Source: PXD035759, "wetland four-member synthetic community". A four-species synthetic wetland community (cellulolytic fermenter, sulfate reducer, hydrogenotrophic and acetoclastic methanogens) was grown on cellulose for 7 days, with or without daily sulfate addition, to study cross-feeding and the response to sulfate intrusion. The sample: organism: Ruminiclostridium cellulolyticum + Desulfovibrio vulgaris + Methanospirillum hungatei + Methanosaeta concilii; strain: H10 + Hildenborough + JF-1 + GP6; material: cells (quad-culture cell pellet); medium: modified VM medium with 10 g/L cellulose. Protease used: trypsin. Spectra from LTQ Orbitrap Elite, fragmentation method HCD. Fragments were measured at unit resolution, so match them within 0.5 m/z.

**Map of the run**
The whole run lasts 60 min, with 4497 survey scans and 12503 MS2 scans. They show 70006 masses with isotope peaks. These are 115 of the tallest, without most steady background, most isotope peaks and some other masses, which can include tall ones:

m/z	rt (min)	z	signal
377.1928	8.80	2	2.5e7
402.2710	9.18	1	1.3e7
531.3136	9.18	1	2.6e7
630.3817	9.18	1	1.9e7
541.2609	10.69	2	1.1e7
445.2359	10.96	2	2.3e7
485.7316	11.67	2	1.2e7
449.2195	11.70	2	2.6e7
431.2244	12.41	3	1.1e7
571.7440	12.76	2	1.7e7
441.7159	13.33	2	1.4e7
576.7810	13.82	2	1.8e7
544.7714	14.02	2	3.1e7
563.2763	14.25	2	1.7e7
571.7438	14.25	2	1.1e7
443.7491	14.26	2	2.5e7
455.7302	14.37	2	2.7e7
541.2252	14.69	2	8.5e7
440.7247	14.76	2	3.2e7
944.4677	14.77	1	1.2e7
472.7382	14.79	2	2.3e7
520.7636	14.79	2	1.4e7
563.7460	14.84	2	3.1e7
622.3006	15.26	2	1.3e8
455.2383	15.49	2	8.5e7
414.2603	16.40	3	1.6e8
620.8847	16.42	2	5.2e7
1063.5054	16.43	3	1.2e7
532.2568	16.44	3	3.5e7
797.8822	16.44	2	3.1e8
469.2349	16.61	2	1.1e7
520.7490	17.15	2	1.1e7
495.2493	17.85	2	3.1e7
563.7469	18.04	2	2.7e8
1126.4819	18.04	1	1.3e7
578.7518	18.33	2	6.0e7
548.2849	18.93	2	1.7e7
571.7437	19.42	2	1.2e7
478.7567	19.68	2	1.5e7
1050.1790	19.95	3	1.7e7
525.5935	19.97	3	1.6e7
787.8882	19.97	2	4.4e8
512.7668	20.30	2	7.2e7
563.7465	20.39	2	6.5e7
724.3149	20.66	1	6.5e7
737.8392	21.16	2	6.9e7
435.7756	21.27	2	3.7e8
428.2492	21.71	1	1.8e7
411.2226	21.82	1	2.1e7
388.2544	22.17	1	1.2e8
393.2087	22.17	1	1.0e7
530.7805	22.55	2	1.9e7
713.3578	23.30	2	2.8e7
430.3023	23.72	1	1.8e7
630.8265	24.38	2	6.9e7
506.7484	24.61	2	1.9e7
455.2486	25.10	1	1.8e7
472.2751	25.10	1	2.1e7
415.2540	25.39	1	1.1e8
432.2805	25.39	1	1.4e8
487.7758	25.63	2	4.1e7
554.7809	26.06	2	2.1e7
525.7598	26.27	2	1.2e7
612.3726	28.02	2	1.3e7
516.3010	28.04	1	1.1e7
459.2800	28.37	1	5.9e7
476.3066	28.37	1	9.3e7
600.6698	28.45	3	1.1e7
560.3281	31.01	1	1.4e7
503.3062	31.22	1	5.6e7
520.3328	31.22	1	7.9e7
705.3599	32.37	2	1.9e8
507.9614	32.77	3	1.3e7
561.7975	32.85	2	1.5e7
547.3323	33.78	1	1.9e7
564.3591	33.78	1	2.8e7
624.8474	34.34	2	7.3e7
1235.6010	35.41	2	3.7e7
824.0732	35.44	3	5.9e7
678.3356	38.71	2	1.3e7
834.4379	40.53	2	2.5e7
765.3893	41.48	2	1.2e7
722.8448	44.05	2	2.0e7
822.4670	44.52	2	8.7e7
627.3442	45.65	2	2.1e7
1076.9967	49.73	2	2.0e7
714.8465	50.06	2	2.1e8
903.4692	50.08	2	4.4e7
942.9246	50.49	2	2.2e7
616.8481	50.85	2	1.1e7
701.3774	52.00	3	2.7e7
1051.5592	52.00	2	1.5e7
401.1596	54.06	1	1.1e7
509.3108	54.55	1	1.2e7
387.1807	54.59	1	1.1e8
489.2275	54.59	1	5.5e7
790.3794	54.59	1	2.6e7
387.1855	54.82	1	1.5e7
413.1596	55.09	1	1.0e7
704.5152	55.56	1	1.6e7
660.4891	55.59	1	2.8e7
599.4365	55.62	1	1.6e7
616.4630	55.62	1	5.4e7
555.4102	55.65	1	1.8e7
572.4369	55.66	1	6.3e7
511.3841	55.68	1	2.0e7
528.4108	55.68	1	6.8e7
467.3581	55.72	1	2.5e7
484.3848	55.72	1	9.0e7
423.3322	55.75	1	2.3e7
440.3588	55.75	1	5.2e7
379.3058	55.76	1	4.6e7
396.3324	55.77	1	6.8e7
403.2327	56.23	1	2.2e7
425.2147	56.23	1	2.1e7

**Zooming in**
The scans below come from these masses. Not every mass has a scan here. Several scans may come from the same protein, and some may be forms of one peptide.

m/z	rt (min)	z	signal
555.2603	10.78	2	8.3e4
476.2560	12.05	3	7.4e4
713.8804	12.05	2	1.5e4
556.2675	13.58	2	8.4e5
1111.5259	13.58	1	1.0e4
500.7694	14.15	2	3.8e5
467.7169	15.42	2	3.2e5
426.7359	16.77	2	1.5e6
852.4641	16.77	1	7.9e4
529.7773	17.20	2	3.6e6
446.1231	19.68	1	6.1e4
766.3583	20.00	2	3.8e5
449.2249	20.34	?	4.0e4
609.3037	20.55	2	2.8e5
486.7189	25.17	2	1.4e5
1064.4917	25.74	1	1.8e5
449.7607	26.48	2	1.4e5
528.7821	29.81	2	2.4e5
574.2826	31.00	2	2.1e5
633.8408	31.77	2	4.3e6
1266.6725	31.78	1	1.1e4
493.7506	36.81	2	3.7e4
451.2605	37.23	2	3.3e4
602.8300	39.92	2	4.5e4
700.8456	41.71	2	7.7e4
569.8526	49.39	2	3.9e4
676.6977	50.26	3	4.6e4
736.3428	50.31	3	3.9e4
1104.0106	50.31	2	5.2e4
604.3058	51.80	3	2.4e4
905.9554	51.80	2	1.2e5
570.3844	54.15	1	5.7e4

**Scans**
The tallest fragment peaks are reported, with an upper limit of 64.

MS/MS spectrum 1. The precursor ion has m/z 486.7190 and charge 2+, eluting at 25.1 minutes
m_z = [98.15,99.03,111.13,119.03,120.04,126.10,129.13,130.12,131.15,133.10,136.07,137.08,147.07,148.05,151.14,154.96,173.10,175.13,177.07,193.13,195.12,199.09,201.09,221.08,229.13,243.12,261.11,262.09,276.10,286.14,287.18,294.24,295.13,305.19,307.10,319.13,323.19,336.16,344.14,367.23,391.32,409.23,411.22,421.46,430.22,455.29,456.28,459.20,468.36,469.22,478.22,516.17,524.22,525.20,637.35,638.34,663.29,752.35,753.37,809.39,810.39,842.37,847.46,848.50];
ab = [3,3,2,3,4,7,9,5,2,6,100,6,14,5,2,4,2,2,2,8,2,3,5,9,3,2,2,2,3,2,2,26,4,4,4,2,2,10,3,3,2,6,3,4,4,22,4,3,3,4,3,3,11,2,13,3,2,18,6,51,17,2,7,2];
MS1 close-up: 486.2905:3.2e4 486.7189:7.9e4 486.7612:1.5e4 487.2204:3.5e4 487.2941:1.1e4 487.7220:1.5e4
Interpretation: YGDIDDFK
Conf.: 0.99
Protein: Aminotransferase class-III (Ccel_1814, B8I321)
Matched peaks: 809.39 y7; 294.24 y2; 752.35 y6; 810.39 y7+i; 147.07 y1; 637.35 y5; 524.22 y4; 336.16 b3; 221.08 b2; 129.13 y1-H2O; 193.13 a2; 409.23 y3; 753.37 y6+i; 120.04 imm. F; 638.34 y5+i; 391.32 y3-H2O; 525.20 y4+i

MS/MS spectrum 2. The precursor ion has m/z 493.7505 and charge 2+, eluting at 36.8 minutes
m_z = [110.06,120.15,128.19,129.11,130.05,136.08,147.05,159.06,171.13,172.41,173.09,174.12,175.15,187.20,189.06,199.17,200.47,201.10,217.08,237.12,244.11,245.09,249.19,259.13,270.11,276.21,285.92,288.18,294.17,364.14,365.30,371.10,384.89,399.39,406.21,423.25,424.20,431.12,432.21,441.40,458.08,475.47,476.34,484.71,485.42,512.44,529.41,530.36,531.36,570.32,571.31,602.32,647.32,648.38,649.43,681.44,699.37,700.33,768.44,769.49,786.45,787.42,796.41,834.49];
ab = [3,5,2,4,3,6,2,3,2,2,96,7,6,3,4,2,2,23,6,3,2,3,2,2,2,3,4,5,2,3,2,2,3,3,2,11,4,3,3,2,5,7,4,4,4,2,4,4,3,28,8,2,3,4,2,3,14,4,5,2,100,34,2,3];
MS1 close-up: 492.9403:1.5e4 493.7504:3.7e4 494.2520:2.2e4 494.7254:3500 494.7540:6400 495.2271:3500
Interpretation: SLSEFFTR
Conf.: 0.99
Protein: Peptidase M23 (Ccel_2905, B8I899)
Matched peaks: 786.45 y6; 173.09 a2; 787.42 y6+i; 570.32 y4; 201.10 b2; 699.37 y5; 423.25 y3; 571.31 y4+i; 175.15 y1; 288.18 b3; 768.44 y6-H2O; 120.15 imm. F; 700.33 y5+i; 424.20 y3+i; 276.21 y2; 681.44 y5-H2O; 270.11 b3-H2O; 259.13 y2-NH3; 769.49 y6-H2O+i; 406.21 y3-NH3

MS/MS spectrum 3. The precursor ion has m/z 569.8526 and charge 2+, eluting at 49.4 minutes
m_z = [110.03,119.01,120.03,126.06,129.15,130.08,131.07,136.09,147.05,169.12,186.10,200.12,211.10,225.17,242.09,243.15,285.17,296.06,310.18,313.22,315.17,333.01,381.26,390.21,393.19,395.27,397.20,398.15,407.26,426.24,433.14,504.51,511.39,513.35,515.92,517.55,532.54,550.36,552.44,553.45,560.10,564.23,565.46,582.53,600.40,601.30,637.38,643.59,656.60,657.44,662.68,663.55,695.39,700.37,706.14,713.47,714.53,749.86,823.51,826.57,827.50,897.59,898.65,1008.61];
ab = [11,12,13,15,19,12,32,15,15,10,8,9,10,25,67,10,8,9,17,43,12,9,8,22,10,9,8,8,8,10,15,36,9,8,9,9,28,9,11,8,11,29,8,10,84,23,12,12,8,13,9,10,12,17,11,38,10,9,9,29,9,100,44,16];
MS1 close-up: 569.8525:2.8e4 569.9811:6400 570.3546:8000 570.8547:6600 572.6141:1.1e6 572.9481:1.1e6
Interpretation: IQAILPLWGK
Conf.: 0.99
Protein: DNA gyrase subunit B (gyrB, B8I3R7)
Matched peaks: 897.59 y8; 600.40 y5; 242.09 b2; 898.65 y8+i; 313.22 b3; 713.47 y6; 826.57 y7; 225.17 b2-NH3; 601.30 y5+i; 390.21 y3; 129.15 y1-H2O; 1008.61 y9-NH3; 147.05 y1; 426.24 b4; 714.53 y6+i; 511.39 a5; 827.50 y7+i; 285.17 a3; 186.10 y2-H2O; 513.35 y9^2

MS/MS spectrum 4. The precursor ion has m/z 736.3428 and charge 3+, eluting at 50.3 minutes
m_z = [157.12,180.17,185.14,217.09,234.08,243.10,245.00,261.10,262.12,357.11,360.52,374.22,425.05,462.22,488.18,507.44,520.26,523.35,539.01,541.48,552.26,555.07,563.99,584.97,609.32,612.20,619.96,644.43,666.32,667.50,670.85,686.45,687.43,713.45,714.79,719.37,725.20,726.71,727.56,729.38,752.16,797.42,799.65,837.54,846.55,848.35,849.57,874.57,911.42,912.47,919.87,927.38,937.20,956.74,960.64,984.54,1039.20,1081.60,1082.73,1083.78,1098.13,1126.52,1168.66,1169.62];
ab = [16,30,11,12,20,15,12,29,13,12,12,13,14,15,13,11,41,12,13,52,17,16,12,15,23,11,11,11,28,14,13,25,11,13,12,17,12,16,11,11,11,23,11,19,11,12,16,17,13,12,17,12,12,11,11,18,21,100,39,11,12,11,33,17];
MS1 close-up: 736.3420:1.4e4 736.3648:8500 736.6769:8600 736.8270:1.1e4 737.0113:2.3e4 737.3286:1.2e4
Interpretation: IM(ox)YQNMNQSPFEVFVESK
Conf.: 0.95
Protein: Peptidase M23 (Ccel_2905, B8I899)
Matched peaks: 1081.60 y9; 541.48 y9^2; 520.26 b8^2; 1082.73 y9+i; 1168.66 y10; 261.10 b2; 666.32 b5; 609.32 y5; 797.42 b6; 234.08 y2; 837.54 y7; 984.54 y8; 552.26 b4; 1169.62 y10+i; 584.97 y10^2; 462.22 y4; 243.10 b2-H2O; 667.50 b5+i; 911.42 b7; 563.99 b9^2; 1126.52 b9; 612.20 b10^2

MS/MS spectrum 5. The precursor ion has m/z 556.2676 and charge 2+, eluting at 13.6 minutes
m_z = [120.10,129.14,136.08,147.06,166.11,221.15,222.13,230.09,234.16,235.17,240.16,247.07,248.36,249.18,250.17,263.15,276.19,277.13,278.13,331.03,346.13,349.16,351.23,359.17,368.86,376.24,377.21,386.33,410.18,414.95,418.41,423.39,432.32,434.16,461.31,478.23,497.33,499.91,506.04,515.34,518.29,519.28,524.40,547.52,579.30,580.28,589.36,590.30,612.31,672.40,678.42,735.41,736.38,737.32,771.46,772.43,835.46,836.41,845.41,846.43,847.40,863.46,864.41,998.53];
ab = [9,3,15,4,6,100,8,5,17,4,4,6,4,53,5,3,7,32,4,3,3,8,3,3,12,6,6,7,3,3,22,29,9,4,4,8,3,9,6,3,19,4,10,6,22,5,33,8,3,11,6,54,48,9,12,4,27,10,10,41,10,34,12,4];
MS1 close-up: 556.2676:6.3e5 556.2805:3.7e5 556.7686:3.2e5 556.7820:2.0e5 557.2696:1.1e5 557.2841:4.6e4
Interpretation: TFQGVTEDSK
Conf.: 0.99
Protein: Glycine--tRNA ligase (glyQS, B8I2Z6)
Matched peaks: 221.15 a2; 735.41 y7; 249.18 b2; 846.43 y8-NH3; 863.46 y8; 423.39 y8-H2O^2; 579.30 y5; 234.16 y2; 864.41 y8+i; 847.40 y8-NH3+i; 845.41 y8-H2O; 432.32 y8^2; 120.10 imm. F; 478.23 y4; 377.21 b3; 678.42 y6; 580.28 y5+i; 434.16 b4; 147.06 y1; 461.31 y4-NH3; 129.14 y1-H2O; 515.34 b5-H2O; 359.17 b3-H2O

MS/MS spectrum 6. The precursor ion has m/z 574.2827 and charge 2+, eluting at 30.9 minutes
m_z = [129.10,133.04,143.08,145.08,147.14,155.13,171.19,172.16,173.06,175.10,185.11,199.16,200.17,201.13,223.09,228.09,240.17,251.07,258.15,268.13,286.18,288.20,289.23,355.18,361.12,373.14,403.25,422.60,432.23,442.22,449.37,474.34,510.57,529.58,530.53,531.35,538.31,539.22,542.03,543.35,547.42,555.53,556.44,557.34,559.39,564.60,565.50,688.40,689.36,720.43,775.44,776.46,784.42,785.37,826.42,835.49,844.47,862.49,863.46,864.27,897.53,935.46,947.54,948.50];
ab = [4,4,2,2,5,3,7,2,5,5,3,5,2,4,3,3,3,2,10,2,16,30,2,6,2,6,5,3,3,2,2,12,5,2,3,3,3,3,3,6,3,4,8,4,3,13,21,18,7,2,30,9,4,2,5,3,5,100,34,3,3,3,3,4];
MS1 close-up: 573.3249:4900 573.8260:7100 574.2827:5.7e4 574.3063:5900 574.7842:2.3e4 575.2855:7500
Interpretation: DGISSDVADLR
Conf.: 0.99
Protein: Orotate phosphoribosyltransferase (Ccel_0620, B8I777)
Matched peaks: 862.49 y8; 863.46 y8+i; 288.20 y2; 775.44 y7; 565.50 precursor-H2O^2; 688.40 y6; 286.18 b3; 474.34 y4; 258.15 a3; 776.46 y7+i; 689.36 y6+i; 373.14 b4; 355.18 b4-H2O; 173.06 b2; 403.25 y3; 175.10 y1; 844.47 y8-H2O; 155.13 b2-H2O; 268.13 b3-H2O; 145.08 a2; 442.22 b5-H2O

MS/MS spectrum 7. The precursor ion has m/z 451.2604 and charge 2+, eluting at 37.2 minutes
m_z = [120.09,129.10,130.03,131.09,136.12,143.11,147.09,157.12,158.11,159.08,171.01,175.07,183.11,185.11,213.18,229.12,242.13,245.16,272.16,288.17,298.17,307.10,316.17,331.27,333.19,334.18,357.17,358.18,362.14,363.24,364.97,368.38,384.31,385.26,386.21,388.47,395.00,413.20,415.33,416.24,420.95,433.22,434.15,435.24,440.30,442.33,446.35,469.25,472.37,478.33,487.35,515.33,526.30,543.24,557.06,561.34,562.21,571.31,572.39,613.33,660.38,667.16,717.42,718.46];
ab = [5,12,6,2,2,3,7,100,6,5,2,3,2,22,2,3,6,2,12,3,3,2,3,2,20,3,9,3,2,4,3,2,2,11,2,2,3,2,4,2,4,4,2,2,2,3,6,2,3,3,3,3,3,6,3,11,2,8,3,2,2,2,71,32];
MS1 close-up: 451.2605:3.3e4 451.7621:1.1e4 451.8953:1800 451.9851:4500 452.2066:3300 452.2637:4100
Interpretation: AIGVDLWK
Conf.: 0.99
Protein: A-type ATP synthase subunit F (atpF, F4BZ03, Methanothrix soehngenii)
Matched peaks: 157.12 a2; 717.42 y6; 718.46 y6+i; 185.11 b2; 333.19 y2; 129.10 y1-H2O; 272.16 y4-H2O^2; 561.34 y4; 147.09 y1; 446.35 y3; 242.13 b3; 316.17 y2-NH3; 660.38 y5; 562.21 y4+i

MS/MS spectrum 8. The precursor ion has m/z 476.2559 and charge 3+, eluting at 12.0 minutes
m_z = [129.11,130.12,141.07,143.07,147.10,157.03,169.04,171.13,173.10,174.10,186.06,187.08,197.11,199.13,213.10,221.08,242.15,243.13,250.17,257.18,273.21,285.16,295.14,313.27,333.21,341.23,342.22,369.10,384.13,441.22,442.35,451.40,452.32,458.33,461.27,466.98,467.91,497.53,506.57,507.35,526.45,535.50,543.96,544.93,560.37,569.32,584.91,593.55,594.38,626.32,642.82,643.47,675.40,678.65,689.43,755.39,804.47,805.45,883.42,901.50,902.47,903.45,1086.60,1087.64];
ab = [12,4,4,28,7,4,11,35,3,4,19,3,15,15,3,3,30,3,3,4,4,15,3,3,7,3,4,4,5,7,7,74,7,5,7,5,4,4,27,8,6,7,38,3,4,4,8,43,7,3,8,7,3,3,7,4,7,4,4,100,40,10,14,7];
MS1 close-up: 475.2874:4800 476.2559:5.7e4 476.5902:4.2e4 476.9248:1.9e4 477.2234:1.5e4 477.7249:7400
Interpretation: AAVVGQPDEVKGEK
Conf.: 0.99
Protein: Acetate--CoA ligase (acsA, F4BX06, Methanothrix soehngenii)
Matched peaks: 901.50 y8; 451.40 y8^2; 593.55 y11^2; 902.47 y8+i; 543.96 y10^2; 171.13 b4^2; 242.15 b3; 143.07 b2; 506.57 y9-H2O^2; 1086.60 y10; 129.11 y1-H2O; 642.82 y12^2; 689.43 y6; 333.21 y3; 461.27 y4; 1087.64 y10+i; 147.10 y1; 804.47 y7; 526.45 b6; 805.45 y7+i; 560.37 y5; 313.27 a4; 341.23 b4

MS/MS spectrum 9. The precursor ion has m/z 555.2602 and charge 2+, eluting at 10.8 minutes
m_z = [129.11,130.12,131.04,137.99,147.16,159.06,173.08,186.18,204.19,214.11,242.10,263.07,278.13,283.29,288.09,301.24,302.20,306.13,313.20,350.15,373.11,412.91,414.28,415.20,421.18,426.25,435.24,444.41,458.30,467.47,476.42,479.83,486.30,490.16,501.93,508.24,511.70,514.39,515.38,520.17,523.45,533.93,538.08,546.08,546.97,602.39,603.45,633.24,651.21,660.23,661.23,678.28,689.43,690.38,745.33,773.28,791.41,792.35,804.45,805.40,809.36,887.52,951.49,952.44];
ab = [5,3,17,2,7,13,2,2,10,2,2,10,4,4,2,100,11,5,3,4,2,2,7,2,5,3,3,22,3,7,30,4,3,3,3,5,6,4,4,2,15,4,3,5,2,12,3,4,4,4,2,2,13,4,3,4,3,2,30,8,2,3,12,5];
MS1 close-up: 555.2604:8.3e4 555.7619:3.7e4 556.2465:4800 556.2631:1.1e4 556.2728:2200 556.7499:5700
Interpretation: SAM(ox)DSSTLPGK
Conf.: 0.99
Protein: DNA gyrase subunit B (gyrB, B8I3R7)
Matched peaks: 301.24 y3; 804.45 y8; 476.42 y9^2; 131.04 a2; 689.43 y7; 159.06 b2; 951.49 y9; 602.39 y6; 204.19 y2; 805.40 y8+i; 147.16 y1; 414.28 y4; 306.13 b3; 421.18 b4; 952.44 y9+i; 508.24 b5; 129.11 y1-H2O; 278.13 a3; 283.29 y3-H2O; 690.38 y7+i; 515.38 y5; 603.45 y6+i; 791.41 b8-H2O; 490.16 b5-H2O; 186.18 y2-H2O; 678.28 b7-H2O; 415.20 y4+i; 792.35 b8-H2O+i; 809.36 b8; 288.09 b3-H2O

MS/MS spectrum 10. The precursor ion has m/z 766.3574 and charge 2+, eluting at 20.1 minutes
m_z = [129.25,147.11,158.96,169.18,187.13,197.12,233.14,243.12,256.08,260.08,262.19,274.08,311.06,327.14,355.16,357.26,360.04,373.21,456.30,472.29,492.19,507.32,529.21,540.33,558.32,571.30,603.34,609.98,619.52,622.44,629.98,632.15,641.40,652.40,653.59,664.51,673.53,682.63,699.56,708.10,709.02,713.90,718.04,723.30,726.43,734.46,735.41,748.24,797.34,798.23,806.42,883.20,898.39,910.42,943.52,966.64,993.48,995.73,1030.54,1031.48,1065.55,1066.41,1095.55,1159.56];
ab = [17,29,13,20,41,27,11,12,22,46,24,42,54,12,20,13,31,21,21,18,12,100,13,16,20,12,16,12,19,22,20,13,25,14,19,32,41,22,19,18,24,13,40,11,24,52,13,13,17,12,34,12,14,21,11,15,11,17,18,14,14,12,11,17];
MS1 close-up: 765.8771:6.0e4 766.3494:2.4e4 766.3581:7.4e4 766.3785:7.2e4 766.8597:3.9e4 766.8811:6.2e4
Interpretation: DASVESHALM(ox)NVDK
Conf.: 0.99
Protein: Orotate phosphoribosyltransferase (Ccel_0620, B8I777)
Matched peaks: 274.08 b3; 673.53 y12^2; 187.13 b2; 806.42 y7; 664.51 y12-H2O^2; 147.11 y1; 262.19 y2; 709.02 y13^2; 726.43 b7; 256.08 b3-H2O; 622.44 y5; 373.21 b4; 910.42 b9; 355.16 b4-H2O; 169.18 b2-H2O; 629.98 y11^2; 1030.54 y9; 472.29 y8^2; 797.34 b8; 1159.56 y10; 1031.48 y9+i; 735.41 y6; 571.30 b6-H2O; 943.52 y8

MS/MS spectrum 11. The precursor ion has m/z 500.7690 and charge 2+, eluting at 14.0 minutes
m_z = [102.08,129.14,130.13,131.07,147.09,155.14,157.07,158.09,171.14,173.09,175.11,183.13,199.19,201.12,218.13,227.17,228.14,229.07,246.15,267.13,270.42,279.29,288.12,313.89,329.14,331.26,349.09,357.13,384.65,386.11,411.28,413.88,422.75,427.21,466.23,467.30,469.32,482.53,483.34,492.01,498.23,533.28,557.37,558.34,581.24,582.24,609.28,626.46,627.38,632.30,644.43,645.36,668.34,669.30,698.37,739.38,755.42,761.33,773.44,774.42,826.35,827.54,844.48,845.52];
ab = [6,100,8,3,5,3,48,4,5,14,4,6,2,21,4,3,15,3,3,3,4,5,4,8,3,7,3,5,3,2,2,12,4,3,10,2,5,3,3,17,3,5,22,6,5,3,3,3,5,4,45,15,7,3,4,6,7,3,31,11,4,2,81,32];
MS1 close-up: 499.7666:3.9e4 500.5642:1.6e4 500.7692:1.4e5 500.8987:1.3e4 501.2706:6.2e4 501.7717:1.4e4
Interpretation: GVAESPELAK
Conf.: 0.99
Protein: Acetate--CoA ligase (acsA, F4BX06, Methanothrix soehngenii)
Matched peaks: 129.14 a2; 844.48 y8; 157.07 b2; 644.43 y6; 845.52 y8+i; 773.44 y7; 557.37 y5; 201.12 y2-NH3; 492.01 precursor-H2O^2; 645.36 y6+i; 228.14 b3; 413.88 y8-H2O^2; 774.42 y7+i; 313.89 y6-H2O^2; 331.26 y3; 558.34 y5+i; 147.09 y1; 357.13 b4; 627.38 y6-NH3; 218.13 y2; 329.14 a4; 626.46 y6-H2O

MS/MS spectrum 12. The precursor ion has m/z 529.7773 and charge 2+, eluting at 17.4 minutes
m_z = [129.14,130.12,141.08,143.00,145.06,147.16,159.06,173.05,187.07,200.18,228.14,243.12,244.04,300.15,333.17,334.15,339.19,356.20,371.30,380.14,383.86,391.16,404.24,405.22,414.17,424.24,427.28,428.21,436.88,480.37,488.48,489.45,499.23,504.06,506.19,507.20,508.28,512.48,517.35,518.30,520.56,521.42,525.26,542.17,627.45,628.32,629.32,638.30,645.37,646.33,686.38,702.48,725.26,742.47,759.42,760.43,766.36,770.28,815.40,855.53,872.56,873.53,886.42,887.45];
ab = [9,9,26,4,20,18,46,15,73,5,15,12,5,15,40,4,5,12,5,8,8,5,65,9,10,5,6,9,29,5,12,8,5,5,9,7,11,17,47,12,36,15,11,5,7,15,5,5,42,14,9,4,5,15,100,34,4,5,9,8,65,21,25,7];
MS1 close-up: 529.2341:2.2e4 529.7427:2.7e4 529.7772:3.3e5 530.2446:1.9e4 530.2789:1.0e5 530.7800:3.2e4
Interpretation: GELNQIAGEK
Conf.: 0.99
Protein: Peptidase M23 (Ccel_2905, B8I899)
Matched peaks: 759.42 y7; 187.07 b2; 404.24 y4; 872.56 y8; 517.35 y5; 159.06 a2; 645.37 y6; 333.17 y3; 520.56 precursor-H2O^2; 760.43 y7+i; 436.88 y8^2; 873.53 y8+i; 147.16 y1; 628.32 y6-NH3; 300.15 b3; 646.33 y6+i; 518.30 y5+i; 525.26 b5-NH3; 414.17 b4; 129.14 y1-H2O; 405.22 y4+i; 380.14 y7^2; 855.53 y8-NH3; 542.17 b5; 638.30 b6-NH3; 499.23 y5-H2O; 629.32 y6-NH3+i; 766.36 b8-NH3

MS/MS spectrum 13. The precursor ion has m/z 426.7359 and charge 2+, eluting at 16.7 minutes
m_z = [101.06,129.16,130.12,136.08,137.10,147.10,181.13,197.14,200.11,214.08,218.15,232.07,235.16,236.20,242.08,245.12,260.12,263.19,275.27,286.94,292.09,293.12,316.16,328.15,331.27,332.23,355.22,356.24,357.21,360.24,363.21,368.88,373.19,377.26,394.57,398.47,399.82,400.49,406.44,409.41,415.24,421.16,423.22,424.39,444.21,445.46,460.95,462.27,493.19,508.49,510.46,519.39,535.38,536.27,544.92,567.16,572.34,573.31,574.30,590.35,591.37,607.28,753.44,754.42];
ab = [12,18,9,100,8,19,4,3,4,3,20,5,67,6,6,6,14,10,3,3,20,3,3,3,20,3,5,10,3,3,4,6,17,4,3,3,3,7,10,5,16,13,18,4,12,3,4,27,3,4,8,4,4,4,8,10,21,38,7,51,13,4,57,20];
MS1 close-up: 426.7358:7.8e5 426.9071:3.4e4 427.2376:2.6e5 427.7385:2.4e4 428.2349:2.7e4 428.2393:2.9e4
Interpretation: VYQMLAK
Conf.: 0.99
Protein: Glycine--tRNA ligase (glyQS, B8I2Z6)
Matched peaks: 136.08 imm. Y; 235.16 a2; 753.44 y6; 590.35 y5; 573.31 y5-NH3; 462.27 y4; 572.34 y5-H2O; 218.15 y2; 754.42 y6+i; 331.27 y3; 147.10 y1; 129.16 y1-H2O; 373.19 b3-H2O; 591.37 y5+i; 263.19 b2; 574.30 y5-NH3+i; 245.12 b2-H2O; 200.11 y2-H2O; 363.21 a3; 377.26 y6^2

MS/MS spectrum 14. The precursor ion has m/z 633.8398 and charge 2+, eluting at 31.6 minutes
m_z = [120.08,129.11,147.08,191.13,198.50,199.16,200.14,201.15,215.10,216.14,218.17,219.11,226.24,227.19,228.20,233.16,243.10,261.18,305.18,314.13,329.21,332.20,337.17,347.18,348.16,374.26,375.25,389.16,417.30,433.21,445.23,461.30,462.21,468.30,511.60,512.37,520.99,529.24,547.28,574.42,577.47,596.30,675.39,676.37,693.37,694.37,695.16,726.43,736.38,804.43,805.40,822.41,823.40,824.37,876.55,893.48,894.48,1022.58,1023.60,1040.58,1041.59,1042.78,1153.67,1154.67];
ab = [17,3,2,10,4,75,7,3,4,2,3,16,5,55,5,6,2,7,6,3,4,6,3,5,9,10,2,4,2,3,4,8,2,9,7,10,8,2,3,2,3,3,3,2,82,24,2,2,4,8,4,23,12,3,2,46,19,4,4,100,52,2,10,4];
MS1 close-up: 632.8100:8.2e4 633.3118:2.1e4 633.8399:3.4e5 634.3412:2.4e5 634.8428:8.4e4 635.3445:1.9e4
Interpretation: ILFAEPQYSAK
Conf.: 0.99
Protein: Periplasmic solute binding protein (Ccel_1156, B8I013)
Matched peaks: 1040.58 y9; 693.37 y6; 199.16 a2; 227.19 b2; 1041.59 y9+i; 893.48 y8; 694.37 y6+i; 822.41 y7; 894.48 y8+i; 120.08 imm. F; 823.40 y7+i; 374.26 b3; 1153.67 y10; 468.30 y4; 804.43 y7-H2O; 520.99 y9^2; 305.18 y3; 347.18 y6^2; 1022.58 y9-H2O; 1154.67 y10+i; 445.23 b4; 129.11 y1-H2O; 675.39 y6-H2O; 596.30 y5; 577.47 y10^2; 218.17 y2; 147.08 y1; 417.30 a4; 574.42 b5; 375.25 b3+i

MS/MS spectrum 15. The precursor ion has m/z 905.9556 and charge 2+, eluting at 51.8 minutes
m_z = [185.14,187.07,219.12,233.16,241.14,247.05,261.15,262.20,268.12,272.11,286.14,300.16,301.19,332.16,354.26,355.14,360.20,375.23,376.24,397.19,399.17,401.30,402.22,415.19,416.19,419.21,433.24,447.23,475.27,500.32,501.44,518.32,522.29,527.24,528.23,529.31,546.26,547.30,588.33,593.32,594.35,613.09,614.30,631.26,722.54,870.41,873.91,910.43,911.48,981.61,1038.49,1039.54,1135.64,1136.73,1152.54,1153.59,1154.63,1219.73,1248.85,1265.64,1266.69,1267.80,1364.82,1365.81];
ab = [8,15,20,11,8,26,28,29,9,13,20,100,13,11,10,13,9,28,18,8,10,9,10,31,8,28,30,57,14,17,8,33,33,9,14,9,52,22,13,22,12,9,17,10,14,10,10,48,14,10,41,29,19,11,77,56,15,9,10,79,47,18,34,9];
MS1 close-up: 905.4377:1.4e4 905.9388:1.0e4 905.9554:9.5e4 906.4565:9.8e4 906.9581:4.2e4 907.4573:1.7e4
Interpretation: ADIFVINGAGMEAFLDK
Conf.: 0.99
Protein: Periplasmic solute binding protein (Ccel_1156, B8I013)
Matched peaks: 300.16 b3; 1265.64 y12; 1152.54 y11; 447.23 b4; 1153.59 y11+i; 546.26 b5; 910.43 y8; 1266.69 y12+i; 1038.49 y10; 1364.82 y13; 518.32 a5; 522.29 y4; 262.20 y2; 1039.54 y10+i; 419.21 a4; 375.23 y3; 593.32 y5; 547.30 b5+i; 187.07 b2; 528.23 b5-H2O; 911.48 y8+i; 272.11 a3; 981.61 y9; 870.41 y16^2; 1365.81 y13+i

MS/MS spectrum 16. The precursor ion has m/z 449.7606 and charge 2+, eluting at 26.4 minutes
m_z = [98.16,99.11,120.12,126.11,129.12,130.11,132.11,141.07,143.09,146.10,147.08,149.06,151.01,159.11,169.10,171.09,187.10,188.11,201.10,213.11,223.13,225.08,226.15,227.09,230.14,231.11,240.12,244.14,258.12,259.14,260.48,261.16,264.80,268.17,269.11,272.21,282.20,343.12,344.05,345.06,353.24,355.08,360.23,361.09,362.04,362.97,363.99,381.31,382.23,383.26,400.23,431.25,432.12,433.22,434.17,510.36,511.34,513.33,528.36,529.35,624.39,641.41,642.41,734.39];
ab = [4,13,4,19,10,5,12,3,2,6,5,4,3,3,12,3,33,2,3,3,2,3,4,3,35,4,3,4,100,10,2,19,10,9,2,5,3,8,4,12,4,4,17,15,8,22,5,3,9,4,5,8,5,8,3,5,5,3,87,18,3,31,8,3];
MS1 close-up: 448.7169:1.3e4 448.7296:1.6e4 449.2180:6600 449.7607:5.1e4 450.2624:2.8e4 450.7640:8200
Interpretation: AWIPAVNK
Conf.: 0.99
Protein: Orotate phosphoribosyltransferase (Ccel_0620, B8I777)
Matched peaks: 258.12 b2; 528.36 y5; 230.14 a2; 641.41 y6; 261.16 y2; 529.35 y5+i; 360.23 y3; 129.12 y1-H2O; 264.80 y5^2; 431.25 y4; 642.41 y6+i; 147.08 y1; 353.24 b3-H2O; 244.14 y2-NH3; 159.11 imm. W; 240.12 b2-H2O; 624.39 y6-NH3; 734.39 b7-H2O

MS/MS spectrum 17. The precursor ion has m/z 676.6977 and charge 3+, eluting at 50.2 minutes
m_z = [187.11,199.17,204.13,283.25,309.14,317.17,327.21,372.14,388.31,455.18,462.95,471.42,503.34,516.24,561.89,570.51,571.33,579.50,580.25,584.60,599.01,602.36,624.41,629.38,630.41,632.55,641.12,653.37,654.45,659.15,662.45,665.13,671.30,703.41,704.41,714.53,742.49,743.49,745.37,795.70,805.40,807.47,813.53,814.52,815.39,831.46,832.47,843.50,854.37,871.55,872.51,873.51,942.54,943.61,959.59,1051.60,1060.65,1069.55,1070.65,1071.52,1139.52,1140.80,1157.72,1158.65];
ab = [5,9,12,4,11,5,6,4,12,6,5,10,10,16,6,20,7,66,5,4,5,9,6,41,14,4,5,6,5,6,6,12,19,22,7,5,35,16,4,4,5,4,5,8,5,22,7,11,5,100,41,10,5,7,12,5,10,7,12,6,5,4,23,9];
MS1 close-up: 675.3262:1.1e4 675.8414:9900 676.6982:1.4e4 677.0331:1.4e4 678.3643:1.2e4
Interpretation: RLMDILEPTQQTVDALGK
Conf.: 0.99
Protein: Small ribosomal subunit protein uS10 (rpsJ, Q72CI1, Nitratidesulfovibrio vulgaris)
Matched peaks: 871.55 b7; 579.50 y11^2; 629.38 b5; 872.51 b7+i; 742.49 b6; 1157.72 y11; 831.46 y8; 703.41 y7; 570.51 y11-H2O^2; 516.24 b4; 743.49 b6+i; 630.41 b5+i; 388.31 y4; 204.13 y2; 959.59 y9; 843.50 a7; 471.42 y9-H2O^2; 1060.65 y10; 503.34 y5; 602.36 y6; 1158.65 y11+i; 704.41 y7+i; 832.47 y8+i; 1069.55 b9; 317.17 y3; 942.54 y9-NH3; 1051.60 b9-H2O; 813.53 y8-H2O

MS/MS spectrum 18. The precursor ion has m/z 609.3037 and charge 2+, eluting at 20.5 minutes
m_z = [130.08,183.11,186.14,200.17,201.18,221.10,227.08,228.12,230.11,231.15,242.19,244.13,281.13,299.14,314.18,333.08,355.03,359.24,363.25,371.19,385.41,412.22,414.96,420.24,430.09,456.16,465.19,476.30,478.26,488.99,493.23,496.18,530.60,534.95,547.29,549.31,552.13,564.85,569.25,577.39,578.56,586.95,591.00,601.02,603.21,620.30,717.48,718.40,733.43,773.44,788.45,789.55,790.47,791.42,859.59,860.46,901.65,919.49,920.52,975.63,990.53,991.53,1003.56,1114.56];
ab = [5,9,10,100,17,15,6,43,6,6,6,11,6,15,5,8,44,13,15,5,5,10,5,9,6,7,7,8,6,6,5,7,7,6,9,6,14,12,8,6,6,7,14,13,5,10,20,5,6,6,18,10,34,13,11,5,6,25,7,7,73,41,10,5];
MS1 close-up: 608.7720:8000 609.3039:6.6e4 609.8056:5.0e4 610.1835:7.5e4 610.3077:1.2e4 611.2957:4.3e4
Interpretation: NIAEGLAESDAK
Conf.: 0.99
Protein: Periplasmic solute binding protein (Ccel_1156, B8I013)
Matched peaks: 200.17 a2; 990.53 y10; 228.12 b2; 991.53 y10+i; 790.47 y8; 919.49 y9; 299.14 b3; 791.42 y8+i; 620.30 y6; 420.24 y4; 333.08 y3; 920.52 y9+i; 549.31 y5; 733.43 y7; 281.13 b3-H2O; 773.44 y8-NH3; 130.08 y1-NH3; 603.21 y6-NH3

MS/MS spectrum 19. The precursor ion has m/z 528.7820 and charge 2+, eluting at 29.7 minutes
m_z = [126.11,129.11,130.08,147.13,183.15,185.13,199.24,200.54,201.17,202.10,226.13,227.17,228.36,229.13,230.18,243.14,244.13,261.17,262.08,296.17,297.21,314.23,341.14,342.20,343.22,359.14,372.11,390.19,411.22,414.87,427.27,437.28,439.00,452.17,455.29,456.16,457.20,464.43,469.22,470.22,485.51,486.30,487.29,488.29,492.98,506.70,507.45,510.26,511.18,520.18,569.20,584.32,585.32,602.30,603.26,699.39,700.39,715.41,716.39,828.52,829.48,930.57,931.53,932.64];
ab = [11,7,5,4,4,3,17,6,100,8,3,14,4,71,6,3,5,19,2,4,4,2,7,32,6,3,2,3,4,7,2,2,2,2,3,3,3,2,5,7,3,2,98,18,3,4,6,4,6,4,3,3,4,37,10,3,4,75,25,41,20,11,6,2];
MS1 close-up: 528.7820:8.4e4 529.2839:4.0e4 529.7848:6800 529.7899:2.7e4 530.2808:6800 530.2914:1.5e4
Interpretation: DLILDPENK
Conf.: 0.99
Protein: Thymidylate kinase (tmk, B8I4J0)
Matched peaks: 201.17 a2; 487.29 y4; 715.41 y6; 229.13 b2; 828.52 y7; 602.30 y5; 342.20 b3; 716.39 y6+i; 829.48 y7+i; 261.17 y2; 488.29 y4+i; 603.26 y5+i; 129.11 y1-H2O; 470.22 y4-NH3; 469.22 y4-H2O; 147.13 y1; 585.32 y5-NH3; 455.29 b4; 243.14 y2-H2O; 390.19 y3; 584.32 y5-H2O; 314.23 a3; 437.28 b4-H2O; 427.27 a4

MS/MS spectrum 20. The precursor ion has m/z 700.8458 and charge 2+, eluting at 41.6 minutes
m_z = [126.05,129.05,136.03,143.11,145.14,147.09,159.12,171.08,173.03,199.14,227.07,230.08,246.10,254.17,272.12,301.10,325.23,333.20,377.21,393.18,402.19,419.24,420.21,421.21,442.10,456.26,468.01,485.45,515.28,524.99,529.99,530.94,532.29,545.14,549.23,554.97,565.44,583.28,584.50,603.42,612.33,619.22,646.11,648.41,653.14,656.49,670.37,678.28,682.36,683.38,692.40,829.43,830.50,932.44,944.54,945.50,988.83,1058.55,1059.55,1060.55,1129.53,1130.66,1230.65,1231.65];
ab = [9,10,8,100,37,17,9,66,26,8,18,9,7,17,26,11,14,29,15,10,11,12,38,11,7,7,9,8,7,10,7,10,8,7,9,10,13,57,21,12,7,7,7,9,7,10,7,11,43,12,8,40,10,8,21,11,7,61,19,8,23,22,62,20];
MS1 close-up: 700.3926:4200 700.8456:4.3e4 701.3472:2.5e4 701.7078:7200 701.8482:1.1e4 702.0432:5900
Interpretation: AVTANDFVYSWK
Conf.: 0.99
Protein: Extracellular solute-binding protein family 5 (Ccel_0044, B8I3V5)
Matched peaks: 143.11 a2; 171.08 b2; 1230.65 y10; 1058.55 y8; 583.28 y4; 682.36 y5; 829.43 y6; 420.21 y3; 333.20 y2; 272.12 b3; 1129.53 y9; 944.54 y7; 1231.65 y10+i; 1059.55 y8+i; 147.09 y1; 254.17 b3-H2O; 325.23 b4-H2O; 565.44 y9^2; 683.38 y5+i; 421.21 y3+i; 945.50 y7+i; 402.19 y3-H2O; 129.05 y1-H2O; 830.50 y6+i; 656.49 y11-H2O^2; 159.12 imm. W; 136.03 imm. Y; 529.99 y8^2

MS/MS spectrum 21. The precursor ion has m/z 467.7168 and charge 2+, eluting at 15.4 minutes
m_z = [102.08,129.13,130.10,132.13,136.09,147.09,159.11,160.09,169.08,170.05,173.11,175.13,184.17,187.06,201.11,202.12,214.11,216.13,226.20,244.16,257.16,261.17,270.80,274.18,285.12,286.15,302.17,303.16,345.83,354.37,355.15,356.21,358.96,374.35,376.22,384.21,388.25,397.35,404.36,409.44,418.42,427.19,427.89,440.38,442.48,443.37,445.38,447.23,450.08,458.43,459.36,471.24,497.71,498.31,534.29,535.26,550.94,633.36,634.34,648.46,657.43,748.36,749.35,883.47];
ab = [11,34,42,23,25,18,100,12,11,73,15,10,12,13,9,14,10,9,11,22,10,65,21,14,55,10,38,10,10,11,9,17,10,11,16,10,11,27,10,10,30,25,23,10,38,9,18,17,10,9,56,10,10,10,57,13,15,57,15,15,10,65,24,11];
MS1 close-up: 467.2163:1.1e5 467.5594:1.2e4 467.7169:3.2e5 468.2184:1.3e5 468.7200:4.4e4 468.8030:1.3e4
Interpretation: WDVSADNK
Conf.: 0.99
Protein: Extracellular solute-binding protein family 5 (Ccel_0044, B8I3V5)
Matched peaks: 261.17 y2; 748.36 y7; 633.36 y6; 534.29 y5; 130.10 y1-NH3; 302.17 b2; 129.13 y1-H2O; 749.35 y7+i; 244.16 y2-NH3; 147.09 y1; 447.23 y4; 376.22 y3; 634.34 y6+i; 274.18 a2; 535.26 y5+i

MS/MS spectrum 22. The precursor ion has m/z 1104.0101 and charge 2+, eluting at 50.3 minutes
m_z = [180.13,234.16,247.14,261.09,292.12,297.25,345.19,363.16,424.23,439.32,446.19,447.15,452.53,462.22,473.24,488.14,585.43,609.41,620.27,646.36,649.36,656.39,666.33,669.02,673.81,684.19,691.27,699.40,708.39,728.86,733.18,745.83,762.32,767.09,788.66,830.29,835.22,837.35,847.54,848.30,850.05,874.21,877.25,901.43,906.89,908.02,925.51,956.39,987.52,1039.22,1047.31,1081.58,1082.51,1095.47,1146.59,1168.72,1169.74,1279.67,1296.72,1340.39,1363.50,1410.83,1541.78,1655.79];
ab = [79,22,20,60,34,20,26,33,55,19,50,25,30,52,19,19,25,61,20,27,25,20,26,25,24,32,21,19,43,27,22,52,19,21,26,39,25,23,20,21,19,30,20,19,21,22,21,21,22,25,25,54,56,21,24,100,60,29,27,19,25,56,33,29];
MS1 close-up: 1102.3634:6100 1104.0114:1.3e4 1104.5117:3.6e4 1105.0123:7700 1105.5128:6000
Same neutral mass as scan 4, in a different charge state and at about the same time. Recurring here: that scan's b2, b5, y2, y4, y5, y7, y9 and y10.
Interpretation: IM(ox)YQNMNQSPFEVFVESK
Conf.: 0.99
Protein: Peptidase M23 (Ccel_2905, B8I899)
Matched peaks: 1168.72 y10; 609.41 y5; 1169.74 y10+i; 261.09 b2; 1410.83 y12; 424.23 b3; 1081.58 y9; 462.22 y4; 708.39 y6; 363.16 y3; 1541.78 y13; 1655.79 y14; 1279.67 y11-NH3; 1296.72 y11; 345.19 y3-H2O; 666.33 b5; 649.36 b5-NH3; 837.35 y7; 234.16 y2

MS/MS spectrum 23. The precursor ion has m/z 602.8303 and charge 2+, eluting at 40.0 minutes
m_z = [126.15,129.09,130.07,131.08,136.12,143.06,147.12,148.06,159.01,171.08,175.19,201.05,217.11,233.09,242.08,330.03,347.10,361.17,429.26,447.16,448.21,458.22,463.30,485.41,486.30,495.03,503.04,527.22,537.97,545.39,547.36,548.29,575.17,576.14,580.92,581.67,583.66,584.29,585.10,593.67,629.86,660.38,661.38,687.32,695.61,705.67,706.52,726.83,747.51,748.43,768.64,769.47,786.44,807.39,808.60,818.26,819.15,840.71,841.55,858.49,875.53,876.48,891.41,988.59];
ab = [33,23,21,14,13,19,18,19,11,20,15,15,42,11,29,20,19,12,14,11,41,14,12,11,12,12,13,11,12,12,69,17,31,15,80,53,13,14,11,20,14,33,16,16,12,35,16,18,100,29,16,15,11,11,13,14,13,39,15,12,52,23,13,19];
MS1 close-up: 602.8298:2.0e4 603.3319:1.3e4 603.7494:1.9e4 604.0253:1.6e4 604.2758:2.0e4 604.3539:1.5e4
Interpretation: TDLQSIVSSVR
Conf.: 0.99
Protein: Tryptophan synthase alpha chain (trpA, B8I0V3)
Matched peaks: 747.51 y7; 547.36 y5; 875.53 y8; 217.11 b2; 448.21 y4; 660.38 y6; 748.43 y7+i; 876.48 y8+i; 988.59 y9; 548.29 y5+i; 661.38 y6+i; 175.19 y1; 458.22 b4; 495.03 y9^2; 858.49 y8-NH3; 545.39 b5; 361.17 y3; 527.22 b5-H2O

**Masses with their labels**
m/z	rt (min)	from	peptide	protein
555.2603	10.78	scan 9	SAM(ox)DSSTLPGK	gyrB
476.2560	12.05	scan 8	AAVVGQPDEVKGEK	acsA
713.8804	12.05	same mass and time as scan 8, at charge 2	AAVVGQPDEVKGEK	acsA
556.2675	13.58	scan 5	TFQGVTEDSK	glyQS
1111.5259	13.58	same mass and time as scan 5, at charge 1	TFQGVTEDSK	glyQS
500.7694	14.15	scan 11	GVAESPELAK	acsA
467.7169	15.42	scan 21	WDVSADNK	Extracellular solute-binding protein family 5 (B8I3V5)
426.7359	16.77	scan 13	VYQMLAK	glyQS
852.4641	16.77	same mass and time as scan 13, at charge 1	VYQMLAK	glyQS
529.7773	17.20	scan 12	GELNQIAGEK	Peptidase M23 (B8I899)
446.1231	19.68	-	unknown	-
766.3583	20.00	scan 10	DASVESHALM(ox)NVDK	Orotate phosphoribosyltransferase (B8I777)
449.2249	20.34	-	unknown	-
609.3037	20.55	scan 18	NIAEGLAESDAK	Periplasmic solute binding protein (B8I013)
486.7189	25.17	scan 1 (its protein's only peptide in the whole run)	YGDIDDFK	Aminotransferase class-III (B8I321) (rests on one peptide)
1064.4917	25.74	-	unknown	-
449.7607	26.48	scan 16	AWIPAVNK	Orotate phosphoribosyltransferase (B8I777)
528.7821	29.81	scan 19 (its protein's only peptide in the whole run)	DLILDPENK	tmk (rests on one peptide)
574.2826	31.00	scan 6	DGISSDVADLR	Orotate phosphoribosyltransferase (B8I777)
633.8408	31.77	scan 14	ILFAEPQYSAK	Periplasmic solute binding protein (B8I013)
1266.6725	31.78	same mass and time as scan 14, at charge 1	ILFAEPQYSAK	Periplasmic solute binding protein (B8I013)
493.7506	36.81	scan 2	SLSEFFTR	Peptidase M23 (B8I899)
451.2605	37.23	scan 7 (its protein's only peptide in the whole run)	AIGVDLWK	atpF (rests on one peptide)
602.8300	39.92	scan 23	TDLQSIVSSVR	trpA
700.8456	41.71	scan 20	AVTANDFVYSWK	Extracellular solute-binding protein family 5 (B8I3V5)
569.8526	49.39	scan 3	IQAILPLWGK	gyrB
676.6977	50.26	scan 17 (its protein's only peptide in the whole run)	RLMDILEPTQQTVDALGK	rpsJ (rests on one peptide)
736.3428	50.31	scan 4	IM(ox)YQNMNQSPFEVFVESK	Peptidase M23 (B8I899)
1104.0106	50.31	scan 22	IM(ox)YQNMNQSPFEVFVESK	Peptidase M23 (B8I899)
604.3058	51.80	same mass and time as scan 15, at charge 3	ADIFVINGAGMEAFLDK	Periplasmic solute binding protein (B8I013)
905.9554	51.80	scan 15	ADIFVINGAGMEAFLDK	Periplasmic solute binding protein (B8I013)
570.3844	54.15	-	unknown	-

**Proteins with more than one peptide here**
- Scans 2, 4, 12 and 22: 3 peptides of Peptidase M23 (Ccel_2905, B8I899). These scans cover residues 39-48 and 117-142 of its 375 residues.
- Scans 3 and 9: 2 peptides of DNA gyrase subunit B (gyrB, B8I3R7). These scans cover residues 401-411 and 445-454 of its 642 residues.
- Scans 5 and 13: 2 peptides of Glycine--tRNA ligase (glyQS, B8I2Z6). These scans cover residues 157-166 and 388-394 of its 462 residues.
- Scans 6, 10 and 16: 3 peptides of Orotate phosphoribosyltransferase (Ccel_0620, B8I777). These scans cover residues 143-153, 173-180 and 204-217 of its 285 residues.
- Scans 8 and 11: 2 peptides of Acetate--CoA ligase (acsA, F4BX06, Methanothrix soehngenii). These scans cover residues 562-575 and 585-594 of its 661 residues.
- Scans 14, 15 and 18: 3 peptides of Periplasmic solute binding protein (Ccel_1156, B8I013). These scans cover residues 88-104, 148-159 and 243-253 of its 303 residues.
- Scans 20 and 21: 2 peptides of Extracellular solute-binding protein family 5 (Ccel_0044, B8I3V5). These scans cover residues 81-88 and 105-116 of its 538 residues.